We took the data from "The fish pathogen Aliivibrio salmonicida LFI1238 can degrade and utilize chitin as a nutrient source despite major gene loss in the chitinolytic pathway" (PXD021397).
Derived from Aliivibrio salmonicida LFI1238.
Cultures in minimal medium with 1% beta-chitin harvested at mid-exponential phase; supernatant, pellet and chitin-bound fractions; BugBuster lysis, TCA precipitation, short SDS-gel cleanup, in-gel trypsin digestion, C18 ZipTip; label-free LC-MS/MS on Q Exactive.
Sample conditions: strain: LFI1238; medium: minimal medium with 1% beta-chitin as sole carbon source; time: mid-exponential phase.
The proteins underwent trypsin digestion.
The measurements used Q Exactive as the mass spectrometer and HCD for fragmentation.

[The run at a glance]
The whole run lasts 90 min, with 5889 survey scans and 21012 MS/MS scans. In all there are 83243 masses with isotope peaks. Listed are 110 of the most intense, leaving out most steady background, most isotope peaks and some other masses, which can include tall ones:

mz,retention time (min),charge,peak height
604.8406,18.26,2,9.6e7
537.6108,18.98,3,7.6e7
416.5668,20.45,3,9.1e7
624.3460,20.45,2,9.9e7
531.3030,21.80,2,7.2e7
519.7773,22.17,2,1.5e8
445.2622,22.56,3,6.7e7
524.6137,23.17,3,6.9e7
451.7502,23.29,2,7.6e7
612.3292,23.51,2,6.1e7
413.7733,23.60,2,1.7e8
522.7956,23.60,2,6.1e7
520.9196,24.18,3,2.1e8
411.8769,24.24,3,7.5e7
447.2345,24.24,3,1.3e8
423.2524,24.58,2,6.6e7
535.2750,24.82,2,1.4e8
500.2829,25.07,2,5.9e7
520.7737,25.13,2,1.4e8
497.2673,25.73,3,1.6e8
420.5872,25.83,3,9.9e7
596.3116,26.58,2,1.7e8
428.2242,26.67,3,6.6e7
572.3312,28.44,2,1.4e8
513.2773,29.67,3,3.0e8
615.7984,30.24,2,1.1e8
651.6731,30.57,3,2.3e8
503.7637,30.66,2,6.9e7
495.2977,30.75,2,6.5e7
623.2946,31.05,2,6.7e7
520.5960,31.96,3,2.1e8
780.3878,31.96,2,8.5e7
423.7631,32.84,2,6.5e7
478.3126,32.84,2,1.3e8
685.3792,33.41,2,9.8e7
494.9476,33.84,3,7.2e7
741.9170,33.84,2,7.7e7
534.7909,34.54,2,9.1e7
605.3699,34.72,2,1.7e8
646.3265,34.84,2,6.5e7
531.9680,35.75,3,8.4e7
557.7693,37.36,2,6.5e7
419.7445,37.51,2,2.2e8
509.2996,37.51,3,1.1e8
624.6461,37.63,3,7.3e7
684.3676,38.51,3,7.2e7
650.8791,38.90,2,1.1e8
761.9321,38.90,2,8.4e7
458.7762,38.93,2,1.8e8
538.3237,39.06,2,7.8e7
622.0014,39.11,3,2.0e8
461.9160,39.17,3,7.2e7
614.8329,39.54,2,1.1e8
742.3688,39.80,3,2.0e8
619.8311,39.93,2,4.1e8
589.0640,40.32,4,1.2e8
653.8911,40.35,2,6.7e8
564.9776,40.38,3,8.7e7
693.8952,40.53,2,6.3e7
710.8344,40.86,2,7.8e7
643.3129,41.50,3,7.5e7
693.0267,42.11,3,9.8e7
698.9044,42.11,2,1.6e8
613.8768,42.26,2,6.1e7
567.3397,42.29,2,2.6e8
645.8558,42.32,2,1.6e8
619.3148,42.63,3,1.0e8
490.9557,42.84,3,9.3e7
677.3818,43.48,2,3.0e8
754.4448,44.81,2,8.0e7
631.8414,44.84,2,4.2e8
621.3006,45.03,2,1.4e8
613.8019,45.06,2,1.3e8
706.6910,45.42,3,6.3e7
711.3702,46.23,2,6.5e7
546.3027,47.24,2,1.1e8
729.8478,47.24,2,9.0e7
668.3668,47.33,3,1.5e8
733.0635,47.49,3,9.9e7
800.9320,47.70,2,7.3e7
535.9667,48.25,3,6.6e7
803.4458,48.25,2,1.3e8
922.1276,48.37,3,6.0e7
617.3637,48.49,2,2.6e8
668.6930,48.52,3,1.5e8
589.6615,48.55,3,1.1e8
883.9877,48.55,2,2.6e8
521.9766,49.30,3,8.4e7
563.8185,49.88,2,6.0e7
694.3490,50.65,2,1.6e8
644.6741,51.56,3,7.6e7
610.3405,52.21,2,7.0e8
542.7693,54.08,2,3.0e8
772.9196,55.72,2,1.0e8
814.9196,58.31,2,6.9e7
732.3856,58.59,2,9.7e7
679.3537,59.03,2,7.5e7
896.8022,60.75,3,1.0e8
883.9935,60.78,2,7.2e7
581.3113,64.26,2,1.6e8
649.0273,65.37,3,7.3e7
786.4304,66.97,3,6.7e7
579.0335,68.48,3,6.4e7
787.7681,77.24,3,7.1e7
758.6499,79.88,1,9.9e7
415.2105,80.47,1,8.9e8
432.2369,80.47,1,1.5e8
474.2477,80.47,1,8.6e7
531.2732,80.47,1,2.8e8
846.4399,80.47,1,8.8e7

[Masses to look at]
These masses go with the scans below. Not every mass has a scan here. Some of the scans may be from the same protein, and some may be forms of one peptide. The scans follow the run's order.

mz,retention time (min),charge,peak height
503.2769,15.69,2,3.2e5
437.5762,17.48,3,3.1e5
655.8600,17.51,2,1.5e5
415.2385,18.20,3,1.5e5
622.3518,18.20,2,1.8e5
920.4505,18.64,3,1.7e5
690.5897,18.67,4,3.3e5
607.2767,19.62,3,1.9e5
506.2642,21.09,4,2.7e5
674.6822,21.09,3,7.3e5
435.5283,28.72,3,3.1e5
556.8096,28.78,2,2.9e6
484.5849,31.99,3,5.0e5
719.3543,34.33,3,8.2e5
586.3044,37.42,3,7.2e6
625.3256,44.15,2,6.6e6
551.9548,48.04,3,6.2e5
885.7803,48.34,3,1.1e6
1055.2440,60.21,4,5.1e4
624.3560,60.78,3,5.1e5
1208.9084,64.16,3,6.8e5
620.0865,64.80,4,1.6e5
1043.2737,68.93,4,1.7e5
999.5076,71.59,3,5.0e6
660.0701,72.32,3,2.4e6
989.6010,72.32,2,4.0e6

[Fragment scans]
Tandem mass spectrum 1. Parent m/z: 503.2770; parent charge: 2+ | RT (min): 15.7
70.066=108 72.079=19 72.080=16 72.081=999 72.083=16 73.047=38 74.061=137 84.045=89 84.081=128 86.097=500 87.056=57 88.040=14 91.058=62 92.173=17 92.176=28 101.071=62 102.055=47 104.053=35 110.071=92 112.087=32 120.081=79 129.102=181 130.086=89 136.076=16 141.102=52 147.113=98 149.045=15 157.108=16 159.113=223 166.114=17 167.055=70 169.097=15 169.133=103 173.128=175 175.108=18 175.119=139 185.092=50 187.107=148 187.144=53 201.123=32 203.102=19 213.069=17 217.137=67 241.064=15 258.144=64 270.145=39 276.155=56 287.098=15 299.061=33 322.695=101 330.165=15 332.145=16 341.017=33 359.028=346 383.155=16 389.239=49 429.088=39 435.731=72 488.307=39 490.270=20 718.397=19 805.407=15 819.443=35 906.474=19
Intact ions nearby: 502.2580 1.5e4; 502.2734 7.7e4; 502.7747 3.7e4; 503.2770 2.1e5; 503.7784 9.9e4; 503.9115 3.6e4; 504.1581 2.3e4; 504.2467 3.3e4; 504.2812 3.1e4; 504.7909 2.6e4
Peak labels:
72.081: immonium V
74.061: immonium T
84.045: immonium E-H2O
84.081: immonium K-NH3
86.097: immonium L/I
102.055: immonium E
129.102: y1-H2O
130.086: y1-NH3
147.113: y1
159.113: a2
169.097: b2-H2O
175.108: int TT-CO
185.092: int TT-H2O
187.107: b2
203.102: int TT
258.144: y2-H2O
270.145: b3-H2O
276.155: y2
330.165: int TEV
332.145: int TTE
389.239: y3
488.307: y4
718.397: y6
819.443: y7
906.474: y8
What it could be:
1) VSTTEVIEK [0.99]

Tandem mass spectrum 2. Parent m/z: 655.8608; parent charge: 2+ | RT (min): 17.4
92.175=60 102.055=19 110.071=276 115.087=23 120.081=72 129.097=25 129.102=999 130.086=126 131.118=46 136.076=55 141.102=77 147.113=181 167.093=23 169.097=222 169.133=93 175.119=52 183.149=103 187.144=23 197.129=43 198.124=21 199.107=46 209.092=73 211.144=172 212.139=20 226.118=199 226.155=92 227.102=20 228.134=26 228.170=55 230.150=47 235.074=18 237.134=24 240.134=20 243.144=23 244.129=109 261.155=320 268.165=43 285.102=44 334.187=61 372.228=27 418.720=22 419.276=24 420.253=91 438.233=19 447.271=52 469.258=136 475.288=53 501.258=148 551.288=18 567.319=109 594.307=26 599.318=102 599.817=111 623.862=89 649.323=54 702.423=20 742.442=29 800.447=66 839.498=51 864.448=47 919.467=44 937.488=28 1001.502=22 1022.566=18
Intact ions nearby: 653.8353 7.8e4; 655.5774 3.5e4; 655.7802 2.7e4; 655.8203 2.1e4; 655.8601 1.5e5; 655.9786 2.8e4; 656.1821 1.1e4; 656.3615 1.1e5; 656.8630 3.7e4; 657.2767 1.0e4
Peak labels:
102.055: immonium E
110.071: immonium H
129.102: y1-H2O
130.086: y1-NH3
147.113: y1
183.149: a2
211.144: b2
243.144: y2-H2O
244.129: y2-NH3
261.155: y2
334.187: int PVH
418.720: b7++
419.276: a4
447.271: b4
469.258: y8-CH4SO++
475.288: y4
501.258: y8++
567.319: y10-CH4SO++
594.307: b5
599.318: y10++
599.817: y10++ 13C
623.862: precursor-CH4SO++
800.447: y7-CH4SO
864.448: y7
919.467: b8-H2O
937.488: b8
1001.502: y8
What it could be:
1) IPVHM[+15.9949]IETINK [0.99]

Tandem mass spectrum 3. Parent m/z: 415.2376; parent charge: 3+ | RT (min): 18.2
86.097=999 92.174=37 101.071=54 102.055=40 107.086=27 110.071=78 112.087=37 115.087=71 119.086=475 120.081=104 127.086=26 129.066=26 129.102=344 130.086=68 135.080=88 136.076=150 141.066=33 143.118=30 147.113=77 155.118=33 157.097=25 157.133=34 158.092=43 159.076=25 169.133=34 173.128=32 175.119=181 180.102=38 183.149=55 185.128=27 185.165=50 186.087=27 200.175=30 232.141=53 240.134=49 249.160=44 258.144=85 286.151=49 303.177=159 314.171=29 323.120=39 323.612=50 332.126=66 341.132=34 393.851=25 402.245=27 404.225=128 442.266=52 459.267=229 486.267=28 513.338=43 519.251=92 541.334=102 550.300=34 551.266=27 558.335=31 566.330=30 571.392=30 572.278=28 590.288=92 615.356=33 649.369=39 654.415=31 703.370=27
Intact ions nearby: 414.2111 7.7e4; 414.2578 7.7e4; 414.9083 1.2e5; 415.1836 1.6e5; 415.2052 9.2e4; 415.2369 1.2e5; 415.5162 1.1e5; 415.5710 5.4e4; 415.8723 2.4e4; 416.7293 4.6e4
Peak labels:
86.097: immonium L/I
112.087: immonium R-NH3
158.092: y1-NH3
175.119: y1
200.175: a2
232.141: y2
286.151: y3-NH3
303.177: y3
314.171: int VDV
404.225: y4
442.266: b4
513.338: a5
519.251: y5
541.334: b5
572.278: y6-H2O
590.288: y6
654.415: b6
703.370: y7
What it could be:
1) KVDVVIADTAGR [0.99]

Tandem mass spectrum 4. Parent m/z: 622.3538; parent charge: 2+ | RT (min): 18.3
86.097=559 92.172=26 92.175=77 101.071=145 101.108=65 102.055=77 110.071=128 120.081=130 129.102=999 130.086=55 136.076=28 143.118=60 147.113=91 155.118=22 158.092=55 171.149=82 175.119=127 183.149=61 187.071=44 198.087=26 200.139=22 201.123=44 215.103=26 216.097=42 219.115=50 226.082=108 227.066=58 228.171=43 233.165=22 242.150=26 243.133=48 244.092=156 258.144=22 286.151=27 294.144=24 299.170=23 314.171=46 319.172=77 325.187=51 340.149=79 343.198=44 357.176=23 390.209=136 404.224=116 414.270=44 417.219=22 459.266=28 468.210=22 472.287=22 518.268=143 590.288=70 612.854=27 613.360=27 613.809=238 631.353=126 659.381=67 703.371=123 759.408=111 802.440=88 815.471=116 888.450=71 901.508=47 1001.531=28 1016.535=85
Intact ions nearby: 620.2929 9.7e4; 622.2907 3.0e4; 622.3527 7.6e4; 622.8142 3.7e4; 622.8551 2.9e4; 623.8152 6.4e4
The same neutral mass as scan 3, at another charge and at about the same time. The peaks in common include that scan's y1, y4, y6 and y7.
Peak labels:
86.097: immonium L/I
101.108: a1
158.092: y1-NH3
175.119: y1
228.171: b2
286.151: y3-NH3
314.171: int VDV
325.187: b3-H2O
343.198: b3
404.224: y4
590.288: y6
703.371: y7
802.440: y8
901.508: y9
1016.535: y10
What it could be:
1) KVDVVIADTAGR [0.99]
Likely co-fragmented peptide: QDLEQLQAGSR [z=2] - b2 244.092, y3 319.172, b3 357.176, y4 390.209, y5 518.268, y6 631.353, y7 759.408, y8 888.450, y9 1001.531

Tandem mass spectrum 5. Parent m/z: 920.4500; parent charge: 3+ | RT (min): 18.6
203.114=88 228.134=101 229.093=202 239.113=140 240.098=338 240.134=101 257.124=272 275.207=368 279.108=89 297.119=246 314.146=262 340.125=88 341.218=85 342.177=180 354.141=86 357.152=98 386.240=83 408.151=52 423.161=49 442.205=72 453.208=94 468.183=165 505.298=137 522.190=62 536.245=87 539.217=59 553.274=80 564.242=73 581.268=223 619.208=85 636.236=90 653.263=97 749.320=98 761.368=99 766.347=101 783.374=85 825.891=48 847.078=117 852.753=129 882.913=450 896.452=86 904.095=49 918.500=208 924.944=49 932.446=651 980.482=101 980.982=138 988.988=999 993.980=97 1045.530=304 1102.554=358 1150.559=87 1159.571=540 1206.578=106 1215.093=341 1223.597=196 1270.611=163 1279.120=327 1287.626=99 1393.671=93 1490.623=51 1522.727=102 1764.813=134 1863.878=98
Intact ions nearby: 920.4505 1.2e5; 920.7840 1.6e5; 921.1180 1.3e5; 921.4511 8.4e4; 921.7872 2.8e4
Peak labels:
228.134: int NI
229.093: int NN
257.124: int QQ
275.207: y2
297.119: b3-NH3
314.146: b3
341.218: int NII
342.177: int NNI
357.152: int QNN
386.240: y3-H2O
442.205: b4
505.298: y4
539.217: b5-NH3
653.263: b6-NH3
761.368: y12++
766.347: b7-NH3
783.374: b7
825.891: y13++
882.913: y14++
896.452: b8
918.500: y7
932.446: y15++
980.482: y16-NH3++
980.982: y16-NH3++ 13C
988.988: y16++
1045.530: y17++
1102.554: y18++
1150.559: y19-H2O++
1159.571: y19++
1215.093: y20-NH3++
1223.597: y20++
1279.120: y21-NH3++
1287.626: y21++
1393.671: y11
1764.813: y14
1863.878: y15
What it could be:
1) GQQQNNIIVNEQSC[+57.0215]LDREQTEKK [0.99]

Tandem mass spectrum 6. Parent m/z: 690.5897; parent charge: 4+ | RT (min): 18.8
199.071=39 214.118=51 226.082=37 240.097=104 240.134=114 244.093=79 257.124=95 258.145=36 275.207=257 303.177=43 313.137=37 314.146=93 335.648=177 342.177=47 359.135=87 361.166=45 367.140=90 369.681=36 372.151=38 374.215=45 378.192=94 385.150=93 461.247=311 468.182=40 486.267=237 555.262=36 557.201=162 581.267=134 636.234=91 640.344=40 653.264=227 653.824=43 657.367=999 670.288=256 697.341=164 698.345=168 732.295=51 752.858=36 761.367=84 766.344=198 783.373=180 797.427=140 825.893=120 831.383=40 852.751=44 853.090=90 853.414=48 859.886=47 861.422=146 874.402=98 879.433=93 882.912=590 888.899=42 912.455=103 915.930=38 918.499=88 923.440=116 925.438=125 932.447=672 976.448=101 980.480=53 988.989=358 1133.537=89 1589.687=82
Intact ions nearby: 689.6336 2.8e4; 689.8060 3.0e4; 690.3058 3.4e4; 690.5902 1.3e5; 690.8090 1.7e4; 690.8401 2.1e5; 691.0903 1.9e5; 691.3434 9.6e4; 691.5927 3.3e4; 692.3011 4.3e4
The same neutral mass as scan 5, in a different charge state and at about the same time. Shared peaks include that scan's b7, y2, y7, y12++, y13++, y14++, y15++ and y16++.
Peak labels:
214.118: int VN
226.082: int NE-H2O
240.134: int EK-H2O
244.093: int NE
257.124: int QQ
258.145: int EK
275.207: y2
314.146: b3
342.177: int NNI
372.151: int NEQ
653.264: b6-NH3
653.824: y10++
670.288: b6
697.341: y11++
752.858: y12-NH3++
761.367: y12++
766.344: b7-NH3
783.373: b7
825.893: y13++
874.402: y14-NH3++
879.433: b8-NH3
882.912: y14++
918.499: y7
923.440: y15-H2O++
932.447: y15++
980.480: y16-NH3++
988.989: y16++
What it could be:
1) GQQQNNIIVNEQSC[+57.0215]LDREQTEKK [0.99]
Likely co-fragmented peptide: ESWDGM[+15.9949]PVSAQR [z=2] - y2 303.177, y3 374.215, y4 461.247, y6 657.367, y8 861.422, y9 976.448

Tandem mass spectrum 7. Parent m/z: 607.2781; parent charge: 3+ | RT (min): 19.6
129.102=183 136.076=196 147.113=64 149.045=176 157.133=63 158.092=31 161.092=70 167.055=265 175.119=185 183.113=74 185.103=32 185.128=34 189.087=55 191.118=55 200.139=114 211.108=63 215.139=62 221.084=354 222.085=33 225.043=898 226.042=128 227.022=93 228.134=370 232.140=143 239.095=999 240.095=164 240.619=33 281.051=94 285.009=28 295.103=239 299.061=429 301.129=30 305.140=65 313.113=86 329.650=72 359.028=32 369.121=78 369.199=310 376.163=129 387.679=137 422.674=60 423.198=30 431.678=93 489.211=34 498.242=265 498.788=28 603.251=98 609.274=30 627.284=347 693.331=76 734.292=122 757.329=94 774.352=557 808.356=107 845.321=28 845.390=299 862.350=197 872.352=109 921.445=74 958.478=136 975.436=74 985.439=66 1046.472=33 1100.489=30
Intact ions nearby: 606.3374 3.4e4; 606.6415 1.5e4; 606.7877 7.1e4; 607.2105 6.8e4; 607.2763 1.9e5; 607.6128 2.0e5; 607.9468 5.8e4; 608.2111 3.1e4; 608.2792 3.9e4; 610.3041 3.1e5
Peak labels:
136.076: immonium Y
158.092: y1-NH3
161.092: a2
175.119: y1
185.103: y3++
189.087: b2
232.140: y2
240.619: y4-H2O++
305.140: y5-H2O++
369.199: y3
387.679: y6++
422.674: b7-H2O++
423.198: y7++
431.678: b7++
489.211: b4
498.242: y4
603.251: b5
609.274: y5-H2O
627.284: y5
734.292: b6
757.329: y6-NH3
774.352: y6
845.321: b7-NH3
845.390: y7
862.350: b7
958.478: y8
975.436: b8
1046.472: b9
What it could be:
1) TSYHNMQLAFEEHGR [0.99]

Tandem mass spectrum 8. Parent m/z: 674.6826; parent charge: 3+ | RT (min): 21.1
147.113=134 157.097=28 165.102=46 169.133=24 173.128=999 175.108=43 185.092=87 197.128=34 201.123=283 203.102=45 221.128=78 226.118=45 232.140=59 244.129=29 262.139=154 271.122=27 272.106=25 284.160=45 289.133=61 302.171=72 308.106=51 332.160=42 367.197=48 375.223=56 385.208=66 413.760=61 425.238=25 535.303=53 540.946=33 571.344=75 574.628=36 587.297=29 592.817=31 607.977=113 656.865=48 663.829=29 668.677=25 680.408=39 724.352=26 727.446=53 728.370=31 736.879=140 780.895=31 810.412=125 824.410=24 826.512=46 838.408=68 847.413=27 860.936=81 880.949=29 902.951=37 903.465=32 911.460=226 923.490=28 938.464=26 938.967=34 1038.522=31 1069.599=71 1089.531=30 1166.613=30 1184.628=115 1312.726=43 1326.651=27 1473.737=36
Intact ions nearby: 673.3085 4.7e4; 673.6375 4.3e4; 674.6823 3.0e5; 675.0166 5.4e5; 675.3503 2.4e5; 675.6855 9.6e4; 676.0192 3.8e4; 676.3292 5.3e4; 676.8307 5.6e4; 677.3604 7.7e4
Peak labels:
147.113: y1
169.133: int PV-CO
173.128: a2
175.108: int TT-CO
185.092: int TT-H2O
197.128: int PV
201.123: b2
203.102: int TT
244.129: y2-H2O
262.139: y2
284.160: b3-H2O
289.133: int C[+57.0215]K
302.171: b3
308.106: int FC[+57.0215]
375.223: y3
385.208: b4-H2O
413.760: y7++
425.238: int PVID
535.303: y9++
571.344: y5
592.817: y10++
607.977: y15+++
656.865: y11++
668.677: precursor-H2O+++
727.446: y6
728.370: y12-NH3++
736.879: y12++
810.412: y13++
824.410: b14++
826.512: y7
838.408: b7
860.936: y14++
880.949: b15++
902.951: y15-NH3++
911.460: y15++
938.464: b16++
938.967: b16++ 13C
1069.599: y9
1166.613: y10-H2O
1184.628: y10
1312.726: y11
What it could be:
1) SITTFC[+57.0215]KDNEVRPVIDK [0.99]

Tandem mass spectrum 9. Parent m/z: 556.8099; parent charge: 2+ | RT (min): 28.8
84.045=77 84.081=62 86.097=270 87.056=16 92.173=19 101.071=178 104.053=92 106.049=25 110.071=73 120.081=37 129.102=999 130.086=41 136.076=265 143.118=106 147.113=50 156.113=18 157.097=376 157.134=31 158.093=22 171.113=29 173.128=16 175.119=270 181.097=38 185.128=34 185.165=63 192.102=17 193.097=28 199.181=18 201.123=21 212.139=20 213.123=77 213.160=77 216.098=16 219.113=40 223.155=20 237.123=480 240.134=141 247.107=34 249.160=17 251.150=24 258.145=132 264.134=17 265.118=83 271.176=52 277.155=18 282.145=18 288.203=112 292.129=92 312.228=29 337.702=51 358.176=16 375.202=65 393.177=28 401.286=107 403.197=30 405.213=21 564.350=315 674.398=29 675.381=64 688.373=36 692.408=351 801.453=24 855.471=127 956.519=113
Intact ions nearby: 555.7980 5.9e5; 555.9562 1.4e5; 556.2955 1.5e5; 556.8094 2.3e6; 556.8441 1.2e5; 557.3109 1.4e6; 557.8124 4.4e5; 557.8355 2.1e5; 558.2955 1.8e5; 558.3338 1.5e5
Peak labels:
84.045: immonium Q-NH3
86.097: immonium L/I
101.071: immonium Q
129.102: a2
136.076: immonium Y
157.097: b2
158.093: y1-NH3
173.128: int VT-CO
175.119: y1
201.123: int VT
237.123: int TY-CO
240.134: b3-H2O
247.107: int TY-H2O
249.160: int YI-CO
258.145: b3
264.134: int YQ-CO
265.118: int TY
271.176: y2-NH3
277.155: int YI
288.203: y2
292.129: int YQ
393.177: int TYQ
401.286: y3
403.197: b4-H2O
405.213: int QYI
564.350: y4
675.381: y5-NH3
692.408: y5
855.471: y6
956.519: y7
What it could be:
1) GVTYQYIIR [0.99]

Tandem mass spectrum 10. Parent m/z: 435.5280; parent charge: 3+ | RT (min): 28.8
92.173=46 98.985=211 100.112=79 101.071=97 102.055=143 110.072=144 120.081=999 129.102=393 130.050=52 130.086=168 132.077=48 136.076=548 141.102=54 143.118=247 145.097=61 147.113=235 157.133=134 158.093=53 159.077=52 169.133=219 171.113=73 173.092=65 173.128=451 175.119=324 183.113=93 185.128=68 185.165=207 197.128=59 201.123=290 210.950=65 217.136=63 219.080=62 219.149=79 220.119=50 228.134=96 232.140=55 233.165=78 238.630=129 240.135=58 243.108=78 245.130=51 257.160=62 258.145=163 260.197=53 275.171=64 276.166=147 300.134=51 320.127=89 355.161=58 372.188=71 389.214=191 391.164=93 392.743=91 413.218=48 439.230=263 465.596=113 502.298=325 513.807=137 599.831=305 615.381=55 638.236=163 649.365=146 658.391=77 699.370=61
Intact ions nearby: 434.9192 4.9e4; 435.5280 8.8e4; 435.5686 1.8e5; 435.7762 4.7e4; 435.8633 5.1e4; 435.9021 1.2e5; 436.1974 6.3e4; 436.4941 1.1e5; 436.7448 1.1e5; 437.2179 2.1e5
Peak labels: nothing assigned
What it could be: no confident match
Seems to contain ions of: TAM[+15.9949]AIDAIINQK [z=3] - y1 147.113, b2 173.092, y2 275.171, b3 320.127, y3 389.214, b4 391.164, y4 502.298, y5 615.381

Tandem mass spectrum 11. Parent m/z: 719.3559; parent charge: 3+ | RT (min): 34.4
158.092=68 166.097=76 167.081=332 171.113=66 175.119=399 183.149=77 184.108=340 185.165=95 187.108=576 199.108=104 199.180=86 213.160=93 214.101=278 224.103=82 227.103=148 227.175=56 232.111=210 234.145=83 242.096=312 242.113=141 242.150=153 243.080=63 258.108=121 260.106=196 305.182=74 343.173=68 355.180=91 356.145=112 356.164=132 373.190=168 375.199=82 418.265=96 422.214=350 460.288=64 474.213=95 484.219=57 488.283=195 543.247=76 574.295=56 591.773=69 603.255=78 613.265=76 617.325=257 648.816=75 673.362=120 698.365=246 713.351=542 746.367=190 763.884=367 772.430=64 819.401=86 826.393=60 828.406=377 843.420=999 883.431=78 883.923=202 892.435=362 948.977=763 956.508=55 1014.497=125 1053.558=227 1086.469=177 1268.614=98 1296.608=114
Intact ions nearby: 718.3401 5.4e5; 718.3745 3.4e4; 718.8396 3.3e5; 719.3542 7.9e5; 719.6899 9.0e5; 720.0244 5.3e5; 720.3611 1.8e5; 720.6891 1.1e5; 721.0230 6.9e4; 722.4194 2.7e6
Peak labels:
158.092: y1-NH3
175.119: y1
199.108: int EP-CO
227.103: int EP
232.111: a2
242.096: b2-H2O
242.150: int LQ
243.080: b2-NH3
258.108: int QE
260.106: b2
343.173: int GRE
355.180: b3-H2O
356.145: int PEE
356.164: b3-NH3
373.190: b3
375.199: y3
422.214: y7++
474.213: int EMGR
484.219: b4-NH3
488.283: y4
543.247: b9-H2O++
591.773: b10-H2O++
613.265: b5-NH3
617.325: y5
698.365: y12++
713.351: precursor-H2O+++
746.367: y6
763.884: y13++
819.401: y14-H2O++
826.393: y7-NH3
828.406: y14++
843.420: y7
883.431: y15-H2O++
883.923: y15-NH3++
892.435: y15++
948.977: y16++
956.508: y8
1014.497: y17++
1053.558: y9
1086.469: b9-NH3
1296.608: b11-NH3
What it could be:
1) QMLQEMGREPLPEELAER [0.99]

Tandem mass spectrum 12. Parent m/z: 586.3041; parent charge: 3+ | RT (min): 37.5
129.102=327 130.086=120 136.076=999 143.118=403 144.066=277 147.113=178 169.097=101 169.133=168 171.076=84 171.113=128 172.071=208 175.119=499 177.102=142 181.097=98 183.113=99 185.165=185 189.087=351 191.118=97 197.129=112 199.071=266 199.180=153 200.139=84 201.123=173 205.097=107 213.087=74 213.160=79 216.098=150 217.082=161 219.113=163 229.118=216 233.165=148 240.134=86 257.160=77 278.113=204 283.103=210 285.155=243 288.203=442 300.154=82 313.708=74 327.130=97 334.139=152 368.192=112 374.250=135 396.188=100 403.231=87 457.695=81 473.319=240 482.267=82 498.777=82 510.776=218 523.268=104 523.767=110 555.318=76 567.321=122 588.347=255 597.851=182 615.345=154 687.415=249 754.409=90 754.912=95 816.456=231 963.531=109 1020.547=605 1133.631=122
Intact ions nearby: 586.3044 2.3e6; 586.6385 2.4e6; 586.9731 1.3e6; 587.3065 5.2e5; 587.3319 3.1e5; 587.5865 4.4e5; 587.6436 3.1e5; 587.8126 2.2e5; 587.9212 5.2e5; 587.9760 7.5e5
Peak labels:
129.102: y1-H2O
130.086: y1-NH3
147.113: y1
588.347: b5
816.456: b7
What it could be:
1) KSKMLIDQM[+15.9949]GDSIFK [0.60]
2) other [0.40]

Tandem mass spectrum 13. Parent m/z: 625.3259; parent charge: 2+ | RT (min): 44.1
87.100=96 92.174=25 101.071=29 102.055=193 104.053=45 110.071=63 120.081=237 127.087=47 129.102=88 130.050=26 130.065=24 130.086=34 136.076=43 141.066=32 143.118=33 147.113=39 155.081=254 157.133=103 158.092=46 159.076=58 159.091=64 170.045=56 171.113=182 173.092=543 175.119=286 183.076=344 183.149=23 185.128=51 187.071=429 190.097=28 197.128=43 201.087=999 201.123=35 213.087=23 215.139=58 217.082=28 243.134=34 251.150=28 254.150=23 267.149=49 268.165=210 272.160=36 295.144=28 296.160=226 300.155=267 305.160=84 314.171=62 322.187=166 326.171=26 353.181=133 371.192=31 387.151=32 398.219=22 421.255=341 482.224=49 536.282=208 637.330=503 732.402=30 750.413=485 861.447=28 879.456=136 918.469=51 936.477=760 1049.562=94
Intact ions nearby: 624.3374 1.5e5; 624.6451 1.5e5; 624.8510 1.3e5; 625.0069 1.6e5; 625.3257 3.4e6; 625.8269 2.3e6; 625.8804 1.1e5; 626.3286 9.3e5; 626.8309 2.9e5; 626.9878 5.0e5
Peak labels:
102.055: a1
120.081: immonium F
143.118: int IG-CO
157.133: int AI-CO
158.092: y1-NH3
159.076: int GE-CO
171.113: int IG
173.092: a2
175.119: y1
183.076: b2-H2O
185.128: int AI
187.071: int GE
197.128: int LT-H2O
201.087: b2
215.139: int LT
217.082: int TD
243.134: int EL
296.160: b3-H2O
300.155: int IGE
305.160: y2-NH3
314.171: b3
322.187: y2
353.181: b4-H2O
371.192: b4
421.255: y3
482.224: b5-H2O
536.282: y4
637.330: y5
732.402: y6-H2O
750.413: y6
861.447: y7-H2O
879.456: y7
918.469: y8-H2O
936.477: y8
1049.562: y9
What it could be:
1) EAIGELTDVFR [0.99]

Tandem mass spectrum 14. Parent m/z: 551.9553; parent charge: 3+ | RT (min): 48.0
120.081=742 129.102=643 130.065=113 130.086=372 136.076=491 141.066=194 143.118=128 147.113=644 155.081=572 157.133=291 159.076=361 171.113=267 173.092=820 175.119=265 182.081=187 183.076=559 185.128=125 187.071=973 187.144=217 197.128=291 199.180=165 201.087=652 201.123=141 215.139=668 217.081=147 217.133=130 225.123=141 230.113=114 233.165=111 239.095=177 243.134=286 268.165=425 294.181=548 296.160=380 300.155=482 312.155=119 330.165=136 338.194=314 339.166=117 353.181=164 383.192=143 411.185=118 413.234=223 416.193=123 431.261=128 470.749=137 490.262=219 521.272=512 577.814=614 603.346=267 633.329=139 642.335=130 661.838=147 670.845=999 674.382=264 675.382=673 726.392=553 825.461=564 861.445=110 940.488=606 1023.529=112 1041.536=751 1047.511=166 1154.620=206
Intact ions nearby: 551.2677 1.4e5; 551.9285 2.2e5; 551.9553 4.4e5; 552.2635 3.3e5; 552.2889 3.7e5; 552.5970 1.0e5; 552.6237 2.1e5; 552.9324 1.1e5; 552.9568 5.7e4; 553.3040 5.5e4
Against scan 13, the neutral mass is about 404.21 Da heavier. Shared peaks include that scan's b2. Moved by the same mass: that scan's y2 to 726.392 (y5 here), y3 to 825.461 (y6 here), y4 to 940.488 (y7 here), y5 to 1041.536 (y8 here), y6 to 1154.620 (y9 here).
Peak labels:
120.081: immonium F
129.102: y1-H2O
130.086: y1-NH3
143.118: int IG-CO
147.113: y1
157.133: int AI-CO
159.076: int GE-CO
171.113: int IG
173.092: a2
183.076: b2-H2O
185.128: int AI
187.071: int GE
187.144: int LT-CO
197.128: int LT-H2O
201.087: b2
215.139: int LT
217.081: int TD
225.123: int EL-H2O
243.134: int EL
294.181: y2
296.160: b3-H2O
300.155: int IGE
312.155: int LTD-H2O
330.165: int LTD
353.181: b4-H2O
413.234: y6++
470.749: y7++
521.272: y8++
577.814: y9++
633.329: y10-H2O++
642.335: y10++
661.838: y11-H2O++
670.845: y11++
726.392: y5
825.461: y6
940.488: y7
1023.529: y8-H2O
1041.536: y8
1154.620: y9
What it could be:
1) EAIGELTDVFREFK [0.99]

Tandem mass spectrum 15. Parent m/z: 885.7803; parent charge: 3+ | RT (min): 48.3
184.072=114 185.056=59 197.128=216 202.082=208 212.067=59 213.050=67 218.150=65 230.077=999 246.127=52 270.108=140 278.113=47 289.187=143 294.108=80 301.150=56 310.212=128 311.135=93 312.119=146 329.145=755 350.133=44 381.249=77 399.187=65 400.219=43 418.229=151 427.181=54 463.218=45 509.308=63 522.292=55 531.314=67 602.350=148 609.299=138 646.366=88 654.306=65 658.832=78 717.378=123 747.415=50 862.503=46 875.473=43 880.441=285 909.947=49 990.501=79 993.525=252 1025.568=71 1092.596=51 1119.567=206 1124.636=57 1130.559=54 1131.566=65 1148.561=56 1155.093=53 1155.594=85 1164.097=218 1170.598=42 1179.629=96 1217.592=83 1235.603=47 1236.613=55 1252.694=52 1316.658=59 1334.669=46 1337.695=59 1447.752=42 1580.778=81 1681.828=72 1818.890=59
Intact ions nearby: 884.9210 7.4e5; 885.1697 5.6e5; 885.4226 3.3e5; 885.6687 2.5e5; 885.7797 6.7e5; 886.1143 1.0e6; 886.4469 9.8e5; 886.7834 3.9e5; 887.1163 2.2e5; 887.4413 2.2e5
Peak labels:
197.128: int VP
202.082: a2
212.067: b2-H2O
213.050: b2-NH3
218.150: y2
230.077: b2
289.187: y3
301.150: a3
310.212: int PVI
311.135: b3-H2O
312.119: b3-NH3
329.145: b3
350.133: int YDA
381.249: int PVIA
400.219: y4-H2O
418.229: y4
463.218: int IYDA
509.308: int PVIAQ
531.314: y5
602.350: y6
646.366: int PVIAQH
717.378: y7
880.441: y8
909.947: y18++
993.525: y9
1092.596: y10
1155.093: y23-H2O++
1155.594: y23-NH3++
1164.097: y23++
1179.629: y11
1337.695: y13
1580.778: y16
1681.828: y17
1818.890: y18
What it could be:
1) NDVPVIAQHTGADSASVIYDAIEAAK [0.99]

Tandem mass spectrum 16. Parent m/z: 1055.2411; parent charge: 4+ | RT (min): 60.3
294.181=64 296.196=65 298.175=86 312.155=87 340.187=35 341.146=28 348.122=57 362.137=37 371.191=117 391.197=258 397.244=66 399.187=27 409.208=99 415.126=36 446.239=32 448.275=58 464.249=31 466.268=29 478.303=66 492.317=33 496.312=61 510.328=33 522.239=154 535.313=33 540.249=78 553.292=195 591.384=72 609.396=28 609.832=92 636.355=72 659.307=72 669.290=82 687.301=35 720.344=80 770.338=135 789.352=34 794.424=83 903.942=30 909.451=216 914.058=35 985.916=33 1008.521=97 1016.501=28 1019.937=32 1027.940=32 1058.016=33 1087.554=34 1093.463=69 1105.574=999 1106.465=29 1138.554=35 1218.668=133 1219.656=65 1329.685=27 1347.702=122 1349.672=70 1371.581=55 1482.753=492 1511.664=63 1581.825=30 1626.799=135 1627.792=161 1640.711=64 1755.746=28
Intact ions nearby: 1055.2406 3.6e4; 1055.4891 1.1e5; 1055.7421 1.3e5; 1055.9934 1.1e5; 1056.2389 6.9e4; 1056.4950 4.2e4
Peak labels:
298.175: int PIS
312.155: int PVD
340.187: b3
348.122: int SME
362.137: int MET
399.187: int PVDS
409.208: b4-H2O
448.275: y4
535.313: y5
540.249: b5-H2O
553.292: y11++
609.832: y12++
636.355: y6
659.307: a6
669.290: b6-H2O
687.301: b6
770.338: b7-H2O
794.424: y8
909.451: y9
1008.521: y10
1019.937: b19++
1087.554: y11-H2O
1093.463: b20++
1105.574: y11
1218.668: y12
1329.685: y13-H2O
1347.702: y13
What it could be:
1) EPISMETPIGDDEDSHLGDFIEDNTLELPVDSATSTSLK [0.90]

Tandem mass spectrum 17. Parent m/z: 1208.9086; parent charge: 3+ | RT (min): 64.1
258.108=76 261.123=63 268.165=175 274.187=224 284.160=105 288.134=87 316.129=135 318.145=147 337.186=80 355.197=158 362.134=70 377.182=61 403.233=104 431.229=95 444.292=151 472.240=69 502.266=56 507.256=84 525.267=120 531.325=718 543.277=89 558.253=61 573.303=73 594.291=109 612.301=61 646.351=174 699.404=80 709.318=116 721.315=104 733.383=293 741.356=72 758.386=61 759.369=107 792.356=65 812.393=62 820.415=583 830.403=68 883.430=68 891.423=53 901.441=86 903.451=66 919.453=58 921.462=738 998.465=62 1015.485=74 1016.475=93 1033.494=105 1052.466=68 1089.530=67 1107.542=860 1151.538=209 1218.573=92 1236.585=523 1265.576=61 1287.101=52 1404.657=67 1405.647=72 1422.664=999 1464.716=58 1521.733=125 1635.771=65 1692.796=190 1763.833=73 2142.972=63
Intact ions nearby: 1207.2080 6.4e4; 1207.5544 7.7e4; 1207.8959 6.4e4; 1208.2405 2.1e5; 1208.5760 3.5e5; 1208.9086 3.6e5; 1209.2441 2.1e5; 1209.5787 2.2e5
Peak labels: nothing assigned
What it could be: no peptide assigned

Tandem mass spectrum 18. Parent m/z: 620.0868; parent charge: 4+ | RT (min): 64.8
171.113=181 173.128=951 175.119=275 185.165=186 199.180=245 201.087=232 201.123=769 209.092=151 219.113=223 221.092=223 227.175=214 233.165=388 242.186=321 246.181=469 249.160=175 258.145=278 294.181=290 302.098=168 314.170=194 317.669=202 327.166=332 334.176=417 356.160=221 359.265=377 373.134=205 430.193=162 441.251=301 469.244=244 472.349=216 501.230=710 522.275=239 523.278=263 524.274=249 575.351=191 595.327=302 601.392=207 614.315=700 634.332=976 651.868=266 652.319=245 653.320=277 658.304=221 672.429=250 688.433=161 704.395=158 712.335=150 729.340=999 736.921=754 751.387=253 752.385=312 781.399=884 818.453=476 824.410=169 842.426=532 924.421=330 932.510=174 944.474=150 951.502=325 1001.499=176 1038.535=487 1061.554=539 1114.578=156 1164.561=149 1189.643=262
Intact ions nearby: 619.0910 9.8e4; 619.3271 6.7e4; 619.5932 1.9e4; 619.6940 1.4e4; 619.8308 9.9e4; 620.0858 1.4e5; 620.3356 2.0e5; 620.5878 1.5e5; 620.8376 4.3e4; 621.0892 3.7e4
Peak labels:
201.123: a2
246.181: y2
302.098: int DGE
314.170: int EAL
334.176: int LYG
359.265: y3
373.134: int DGEA
430.193: int KDGE
472.349: y4
522.275: y9-H2O++
595.327: y10++
601.392: y5
651.868: y11++
658.304: b6
672.429: y6
729.340: b7
736.921: y13++
818.453: y14++
824.410: b8-H2O
842.426: b8
932.510: y8
1061.554: y9
1189.643: y10
What it could be:
1) DLKDGEALYGLLKEEMAEILVK [0.99]

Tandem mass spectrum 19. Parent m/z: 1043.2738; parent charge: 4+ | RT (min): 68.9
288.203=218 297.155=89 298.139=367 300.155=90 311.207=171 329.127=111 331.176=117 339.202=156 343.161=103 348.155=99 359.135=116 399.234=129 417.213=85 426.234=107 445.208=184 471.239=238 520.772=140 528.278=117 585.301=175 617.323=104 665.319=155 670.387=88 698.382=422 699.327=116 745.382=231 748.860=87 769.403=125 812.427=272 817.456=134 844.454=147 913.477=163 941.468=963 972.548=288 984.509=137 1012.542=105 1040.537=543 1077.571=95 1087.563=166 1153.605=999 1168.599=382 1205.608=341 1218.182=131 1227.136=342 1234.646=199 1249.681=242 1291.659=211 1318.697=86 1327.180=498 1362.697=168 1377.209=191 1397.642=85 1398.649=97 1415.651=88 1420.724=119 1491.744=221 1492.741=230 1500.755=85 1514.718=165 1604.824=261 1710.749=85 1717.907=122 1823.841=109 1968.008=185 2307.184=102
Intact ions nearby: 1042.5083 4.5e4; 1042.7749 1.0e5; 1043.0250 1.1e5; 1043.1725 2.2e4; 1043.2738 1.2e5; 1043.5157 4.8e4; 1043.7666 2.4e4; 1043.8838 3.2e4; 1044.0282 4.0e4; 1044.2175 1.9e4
Peak labels:
288.203: y2
300.155: int EGI
339.202: int PGAI
343.161: int NEV
348.155: int AEF
399.234: b3
426.234: int PGAIS
445.208: int AEFP
471.239: b8++
520.772: b9++
528.278: b4
585.301: b5
617.323: y5
670.387: a6
698.382: b6
699.327: b12-H2O++
745.382: y6
748.860: b13-H2O++
769.403: y20+++
812.427: b7
844.454: y7
913.477: a8
941.468: b8
972.548: y8
984.509: y16++
1012.542: a9
1040.537: b9
1087.563: y9
1153.605: y20++
1168.599: b10
1227.136: y21++
1234.646: y10
1291.659: y22++
1327.180: y23++
1362.697: y11
1397.642: b12-H2O
1398.649: b12-NH3
1415.651: b12
1491.744: y12
1492.741: y12 13C
1514.718: b13
1604.824: y13
1717.907: y14
1968.008: y16
What it could be:
1) RIEEGINEVQC[+57.0215]SVAEFPGAISYLLEQFDKVQAEEIR isolated at M+3 [0.99]

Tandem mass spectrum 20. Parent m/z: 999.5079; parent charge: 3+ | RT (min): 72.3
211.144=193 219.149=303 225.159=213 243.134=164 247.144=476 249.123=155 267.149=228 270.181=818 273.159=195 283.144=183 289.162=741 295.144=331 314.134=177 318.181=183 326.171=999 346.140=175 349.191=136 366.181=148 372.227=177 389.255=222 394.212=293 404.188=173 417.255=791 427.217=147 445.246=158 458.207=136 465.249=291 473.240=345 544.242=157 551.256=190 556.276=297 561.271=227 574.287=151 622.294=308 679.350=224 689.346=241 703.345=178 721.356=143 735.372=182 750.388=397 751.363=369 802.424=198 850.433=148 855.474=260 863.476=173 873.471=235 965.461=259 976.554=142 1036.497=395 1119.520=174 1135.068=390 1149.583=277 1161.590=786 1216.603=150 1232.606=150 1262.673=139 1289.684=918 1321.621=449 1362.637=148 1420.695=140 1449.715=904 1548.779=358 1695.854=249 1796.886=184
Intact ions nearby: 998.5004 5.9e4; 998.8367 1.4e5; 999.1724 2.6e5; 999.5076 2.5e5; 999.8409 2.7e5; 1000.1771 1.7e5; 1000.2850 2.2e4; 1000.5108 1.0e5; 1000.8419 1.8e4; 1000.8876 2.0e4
Peak labels:
225.159: b2-NH3
551.256: b9-H2O++
751.363: y7
850.433: y8
965.461: y9
1036.497: y10
1119.520: b9
1149.583: y11
1232.606: b10
1262.673: y12
What it could be:
1) KIDEDLFEELEEQLLIADVGMDTTVK isolated at M+3 [0.90]
Likely co-fragmented peptide: KAVVFFYPLDFTFVC[+57.0215]PSELIAFDNR [z=3] - y2 289.162, y3 404.188, y5 622.294, b7 855.474, y10 1161.590, y11 1321.621, y12 1420.695

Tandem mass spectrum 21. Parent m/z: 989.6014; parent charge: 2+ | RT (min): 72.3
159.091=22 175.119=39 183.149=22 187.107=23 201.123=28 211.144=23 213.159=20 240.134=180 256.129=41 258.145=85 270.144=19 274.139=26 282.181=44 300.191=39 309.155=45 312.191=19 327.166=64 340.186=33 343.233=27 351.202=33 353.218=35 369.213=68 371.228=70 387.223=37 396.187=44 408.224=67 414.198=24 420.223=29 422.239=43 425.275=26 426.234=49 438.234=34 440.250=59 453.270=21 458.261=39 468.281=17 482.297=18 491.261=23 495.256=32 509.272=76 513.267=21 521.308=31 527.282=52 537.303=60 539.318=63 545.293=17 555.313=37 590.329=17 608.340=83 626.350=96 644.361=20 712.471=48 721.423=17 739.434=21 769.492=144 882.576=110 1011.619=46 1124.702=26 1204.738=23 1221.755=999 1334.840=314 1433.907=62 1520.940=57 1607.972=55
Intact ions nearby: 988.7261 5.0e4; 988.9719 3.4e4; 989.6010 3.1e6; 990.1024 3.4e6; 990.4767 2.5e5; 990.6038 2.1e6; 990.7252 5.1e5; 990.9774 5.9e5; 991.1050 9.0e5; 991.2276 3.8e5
Peak labels:
175.119: y1
183.149: int LP-CO
187.107: int SV
201.123: int LS
211.144: int LP
213.159: int VL
240.134: b3-H2O
256.129: int SSV-H2O
258.145: b3
274.139: int SSV
282.181: int SVL-H2O
300.191: int SVL
312.191: int PLT
340.186: int PLE
343.233: a4
353.218: b4-H2O
369.213: int GPLT
371.228: b4
387.223: int SVLS
425.275: int PLTL
440.250: b5-H2O
453.270: int LPLE
458.261: b5
527.282: b6-H2O
545.293: b6
626.350: b7-H2O
644.361: b7
712.471: y6
739.434: b8-H2O
769.492: y7
882.576: y8
1011.619: y9
1124.702: y10
1204.738: y11-NH3
1221.755: y11
1334.840: y12
1433.907: y13
1520.940: y14
1607.972: y15
What it could be:
1) ASVLSSVLPLEIGPLTLLR [0.99]

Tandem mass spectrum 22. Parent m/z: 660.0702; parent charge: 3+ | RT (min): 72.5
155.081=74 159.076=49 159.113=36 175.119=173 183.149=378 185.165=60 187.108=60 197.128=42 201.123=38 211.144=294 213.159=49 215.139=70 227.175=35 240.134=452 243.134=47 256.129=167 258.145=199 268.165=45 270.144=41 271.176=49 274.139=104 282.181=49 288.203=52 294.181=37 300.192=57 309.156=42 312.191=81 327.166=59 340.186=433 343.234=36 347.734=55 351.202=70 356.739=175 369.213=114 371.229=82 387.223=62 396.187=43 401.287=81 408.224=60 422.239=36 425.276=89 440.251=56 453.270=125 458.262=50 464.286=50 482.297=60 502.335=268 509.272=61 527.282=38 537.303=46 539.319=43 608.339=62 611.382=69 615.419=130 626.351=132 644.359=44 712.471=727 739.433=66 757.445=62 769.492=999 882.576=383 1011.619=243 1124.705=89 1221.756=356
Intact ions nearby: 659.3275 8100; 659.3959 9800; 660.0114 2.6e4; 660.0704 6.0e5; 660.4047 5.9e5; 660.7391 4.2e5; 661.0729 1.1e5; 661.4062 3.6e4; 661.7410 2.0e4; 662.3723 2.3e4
Same neutral mass as scan 21, in a different charge state and at about the same time. The peaks in common include that scan's b7, y1, y6, y7, y8, y9, y10 and y11.
Peak labels:
155.081: int GP
159.076: b2
159.113: int SV-CO
175.119: y1
183.149: int LP-CO
185.165: int VL-CO
187.108: int SV
197.128: int LT-H2O
201.123: int LS
211.144: int LP
213.159: int VL
215.139: int LT
227.175: int LL
240.134: b3-H2O
243.134: int LE
256.129: int SSV-H2O
258.145: b3
268.165: int IGP
271.176: y2-NH3
274.139: int SSV
282.181: int SVL-H2O
288.203: y2
294.181: int PLT-H2O
300.192: int SVL
312.191: int PLT
340.186: int PLE
343.234: a4
347.734: y6-H2O++
356.739: y6++
369.213: int GPLT
371.229: b4
387.223: int SVLS
401.287: y3
425.276: int PLTL
440.251: b5-H2O
453.270: int LPLE
458.262: b5
502.335: y4
527.282: b6-H2O
611.382: y11++
615.419: y5
626.351: b7-H2O
644.359: b7
712.471: y6
739.433: b8-H2O
757.445: b8
769.492: y7
882.576: y8
1011.619: y9
1124.705: y10
1221.756: y11
What it could be:
1) ASVLSSVLPLEIGPLTLLR [0.99]

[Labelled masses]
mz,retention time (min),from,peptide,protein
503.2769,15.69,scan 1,VSTTEVIEK,Type IV secretion system putative lipoprotein virB7 (B6EJ98)
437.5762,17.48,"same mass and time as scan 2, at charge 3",IPVHM[+15.9949]IETINK,rpoD
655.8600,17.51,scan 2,IPVHM[+15.9949]IETINK,rpoD
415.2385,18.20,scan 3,KVDVVIADTAGR,ftsY
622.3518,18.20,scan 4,KVDVVIADTAGR,ftsY
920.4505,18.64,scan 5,GQQQNNIIVNEQSC[+57.0215]LDREQTEKK,Type IV secretion system putative lipoprotein virB7 (B6EJ98)
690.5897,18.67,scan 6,GQQQNNIIVNEQSC[+57.0215]LDREQTEKK,Type IV secretion system putative lipoprotein virB7 (B6EJ98)
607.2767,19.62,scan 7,TSYHNMQLAFEEHGR,rpoD
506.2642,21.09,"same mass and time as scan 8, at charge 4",SITTFC[+57.0215]KDNEVRPVIDK,Type IV secretion system putative lipoprotein virB7 (B6EJ98)
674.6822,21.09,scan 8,SITTFC[+57.0215]KDNEVRPVIDK,Type IV secretion system putative lipoprotein virB7 (B6EJ98)
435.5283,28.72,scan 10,no label,-
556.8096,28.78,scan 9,GVTYQYIIR,Type IV secretion system putative lipoprotein virB7 (B6EJ98)
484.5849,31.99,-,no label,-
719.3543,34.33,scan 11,QMLQEMGREPLPEELAER,rpoD
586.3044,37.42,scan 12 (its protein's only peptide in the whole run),KSKMLIDQM[+15.9949]GDSIFK (uncertain),"Transcriptional activator HlyU (B6ERP3), if the peptide is right (rests on one peptide)"
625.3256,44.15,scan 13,EAIGELTDVFR,rpoD
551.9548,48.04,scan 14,EAIGELTDVFREFK,rpoD
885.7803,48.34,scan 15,NDVPVIAQHTGADSASVIYDAIEAAK,ftsY
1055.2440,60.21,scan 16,EPISMETPIGDDEDSHLGDFIEDNTLELPVDSATSTSLK,rpoD
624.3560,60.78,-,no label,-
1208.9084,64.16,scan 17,no label,-
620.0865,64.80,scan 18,DLKDGEALYGLLKEEMAEILVK,ftsY
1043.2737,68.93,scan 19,RIEEGINEVQC[+57.0215]SVAEFPGAISYLLEQFDKVQAEEIR isolated at M+3,rpoD
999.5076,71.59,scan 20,KIDEDLFEELEEQLLIADVGMDTTVK isolated at M+3,ftsY
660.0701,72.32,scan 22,ASVLSSVLPLEIGPLTLLR,Type IV secretion system putative lipoprotein virB7 (B6EJ98)
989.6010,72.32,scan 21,ASVLSSVLPLEIGPLTLLR,Type IV secretion system putative lipoprotein virB7 (B6EJ98)

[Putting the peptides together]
- Scans 1, 5, 6, 8, 9, 21 and 22: 5 peptides of Type IV secretion system putative lipoprotein virB7 (VSAL_I1144, B6EJ98). These scans cover residues 34-52, 72-106 and 110-132 of its 132 residues.
- Scans 2, 7, 11, 13, 14, 16 and 19: 7 peptides of RNA polymerase sigma factor RpoD (rpoD, B6EM18). These scans cover residues 124-159, 223-237, 244-257, 449-459, 466-483 and 500-538 of its 610 residues.
- Scans 3, 4, 15, 18 and 20: 4 peptides of Signal recognition particle receptor FtsY (ftsY, B6ENV0). These scans cover residues 134-159, 172-193, 260-285 and 288-299 of its 410 residues.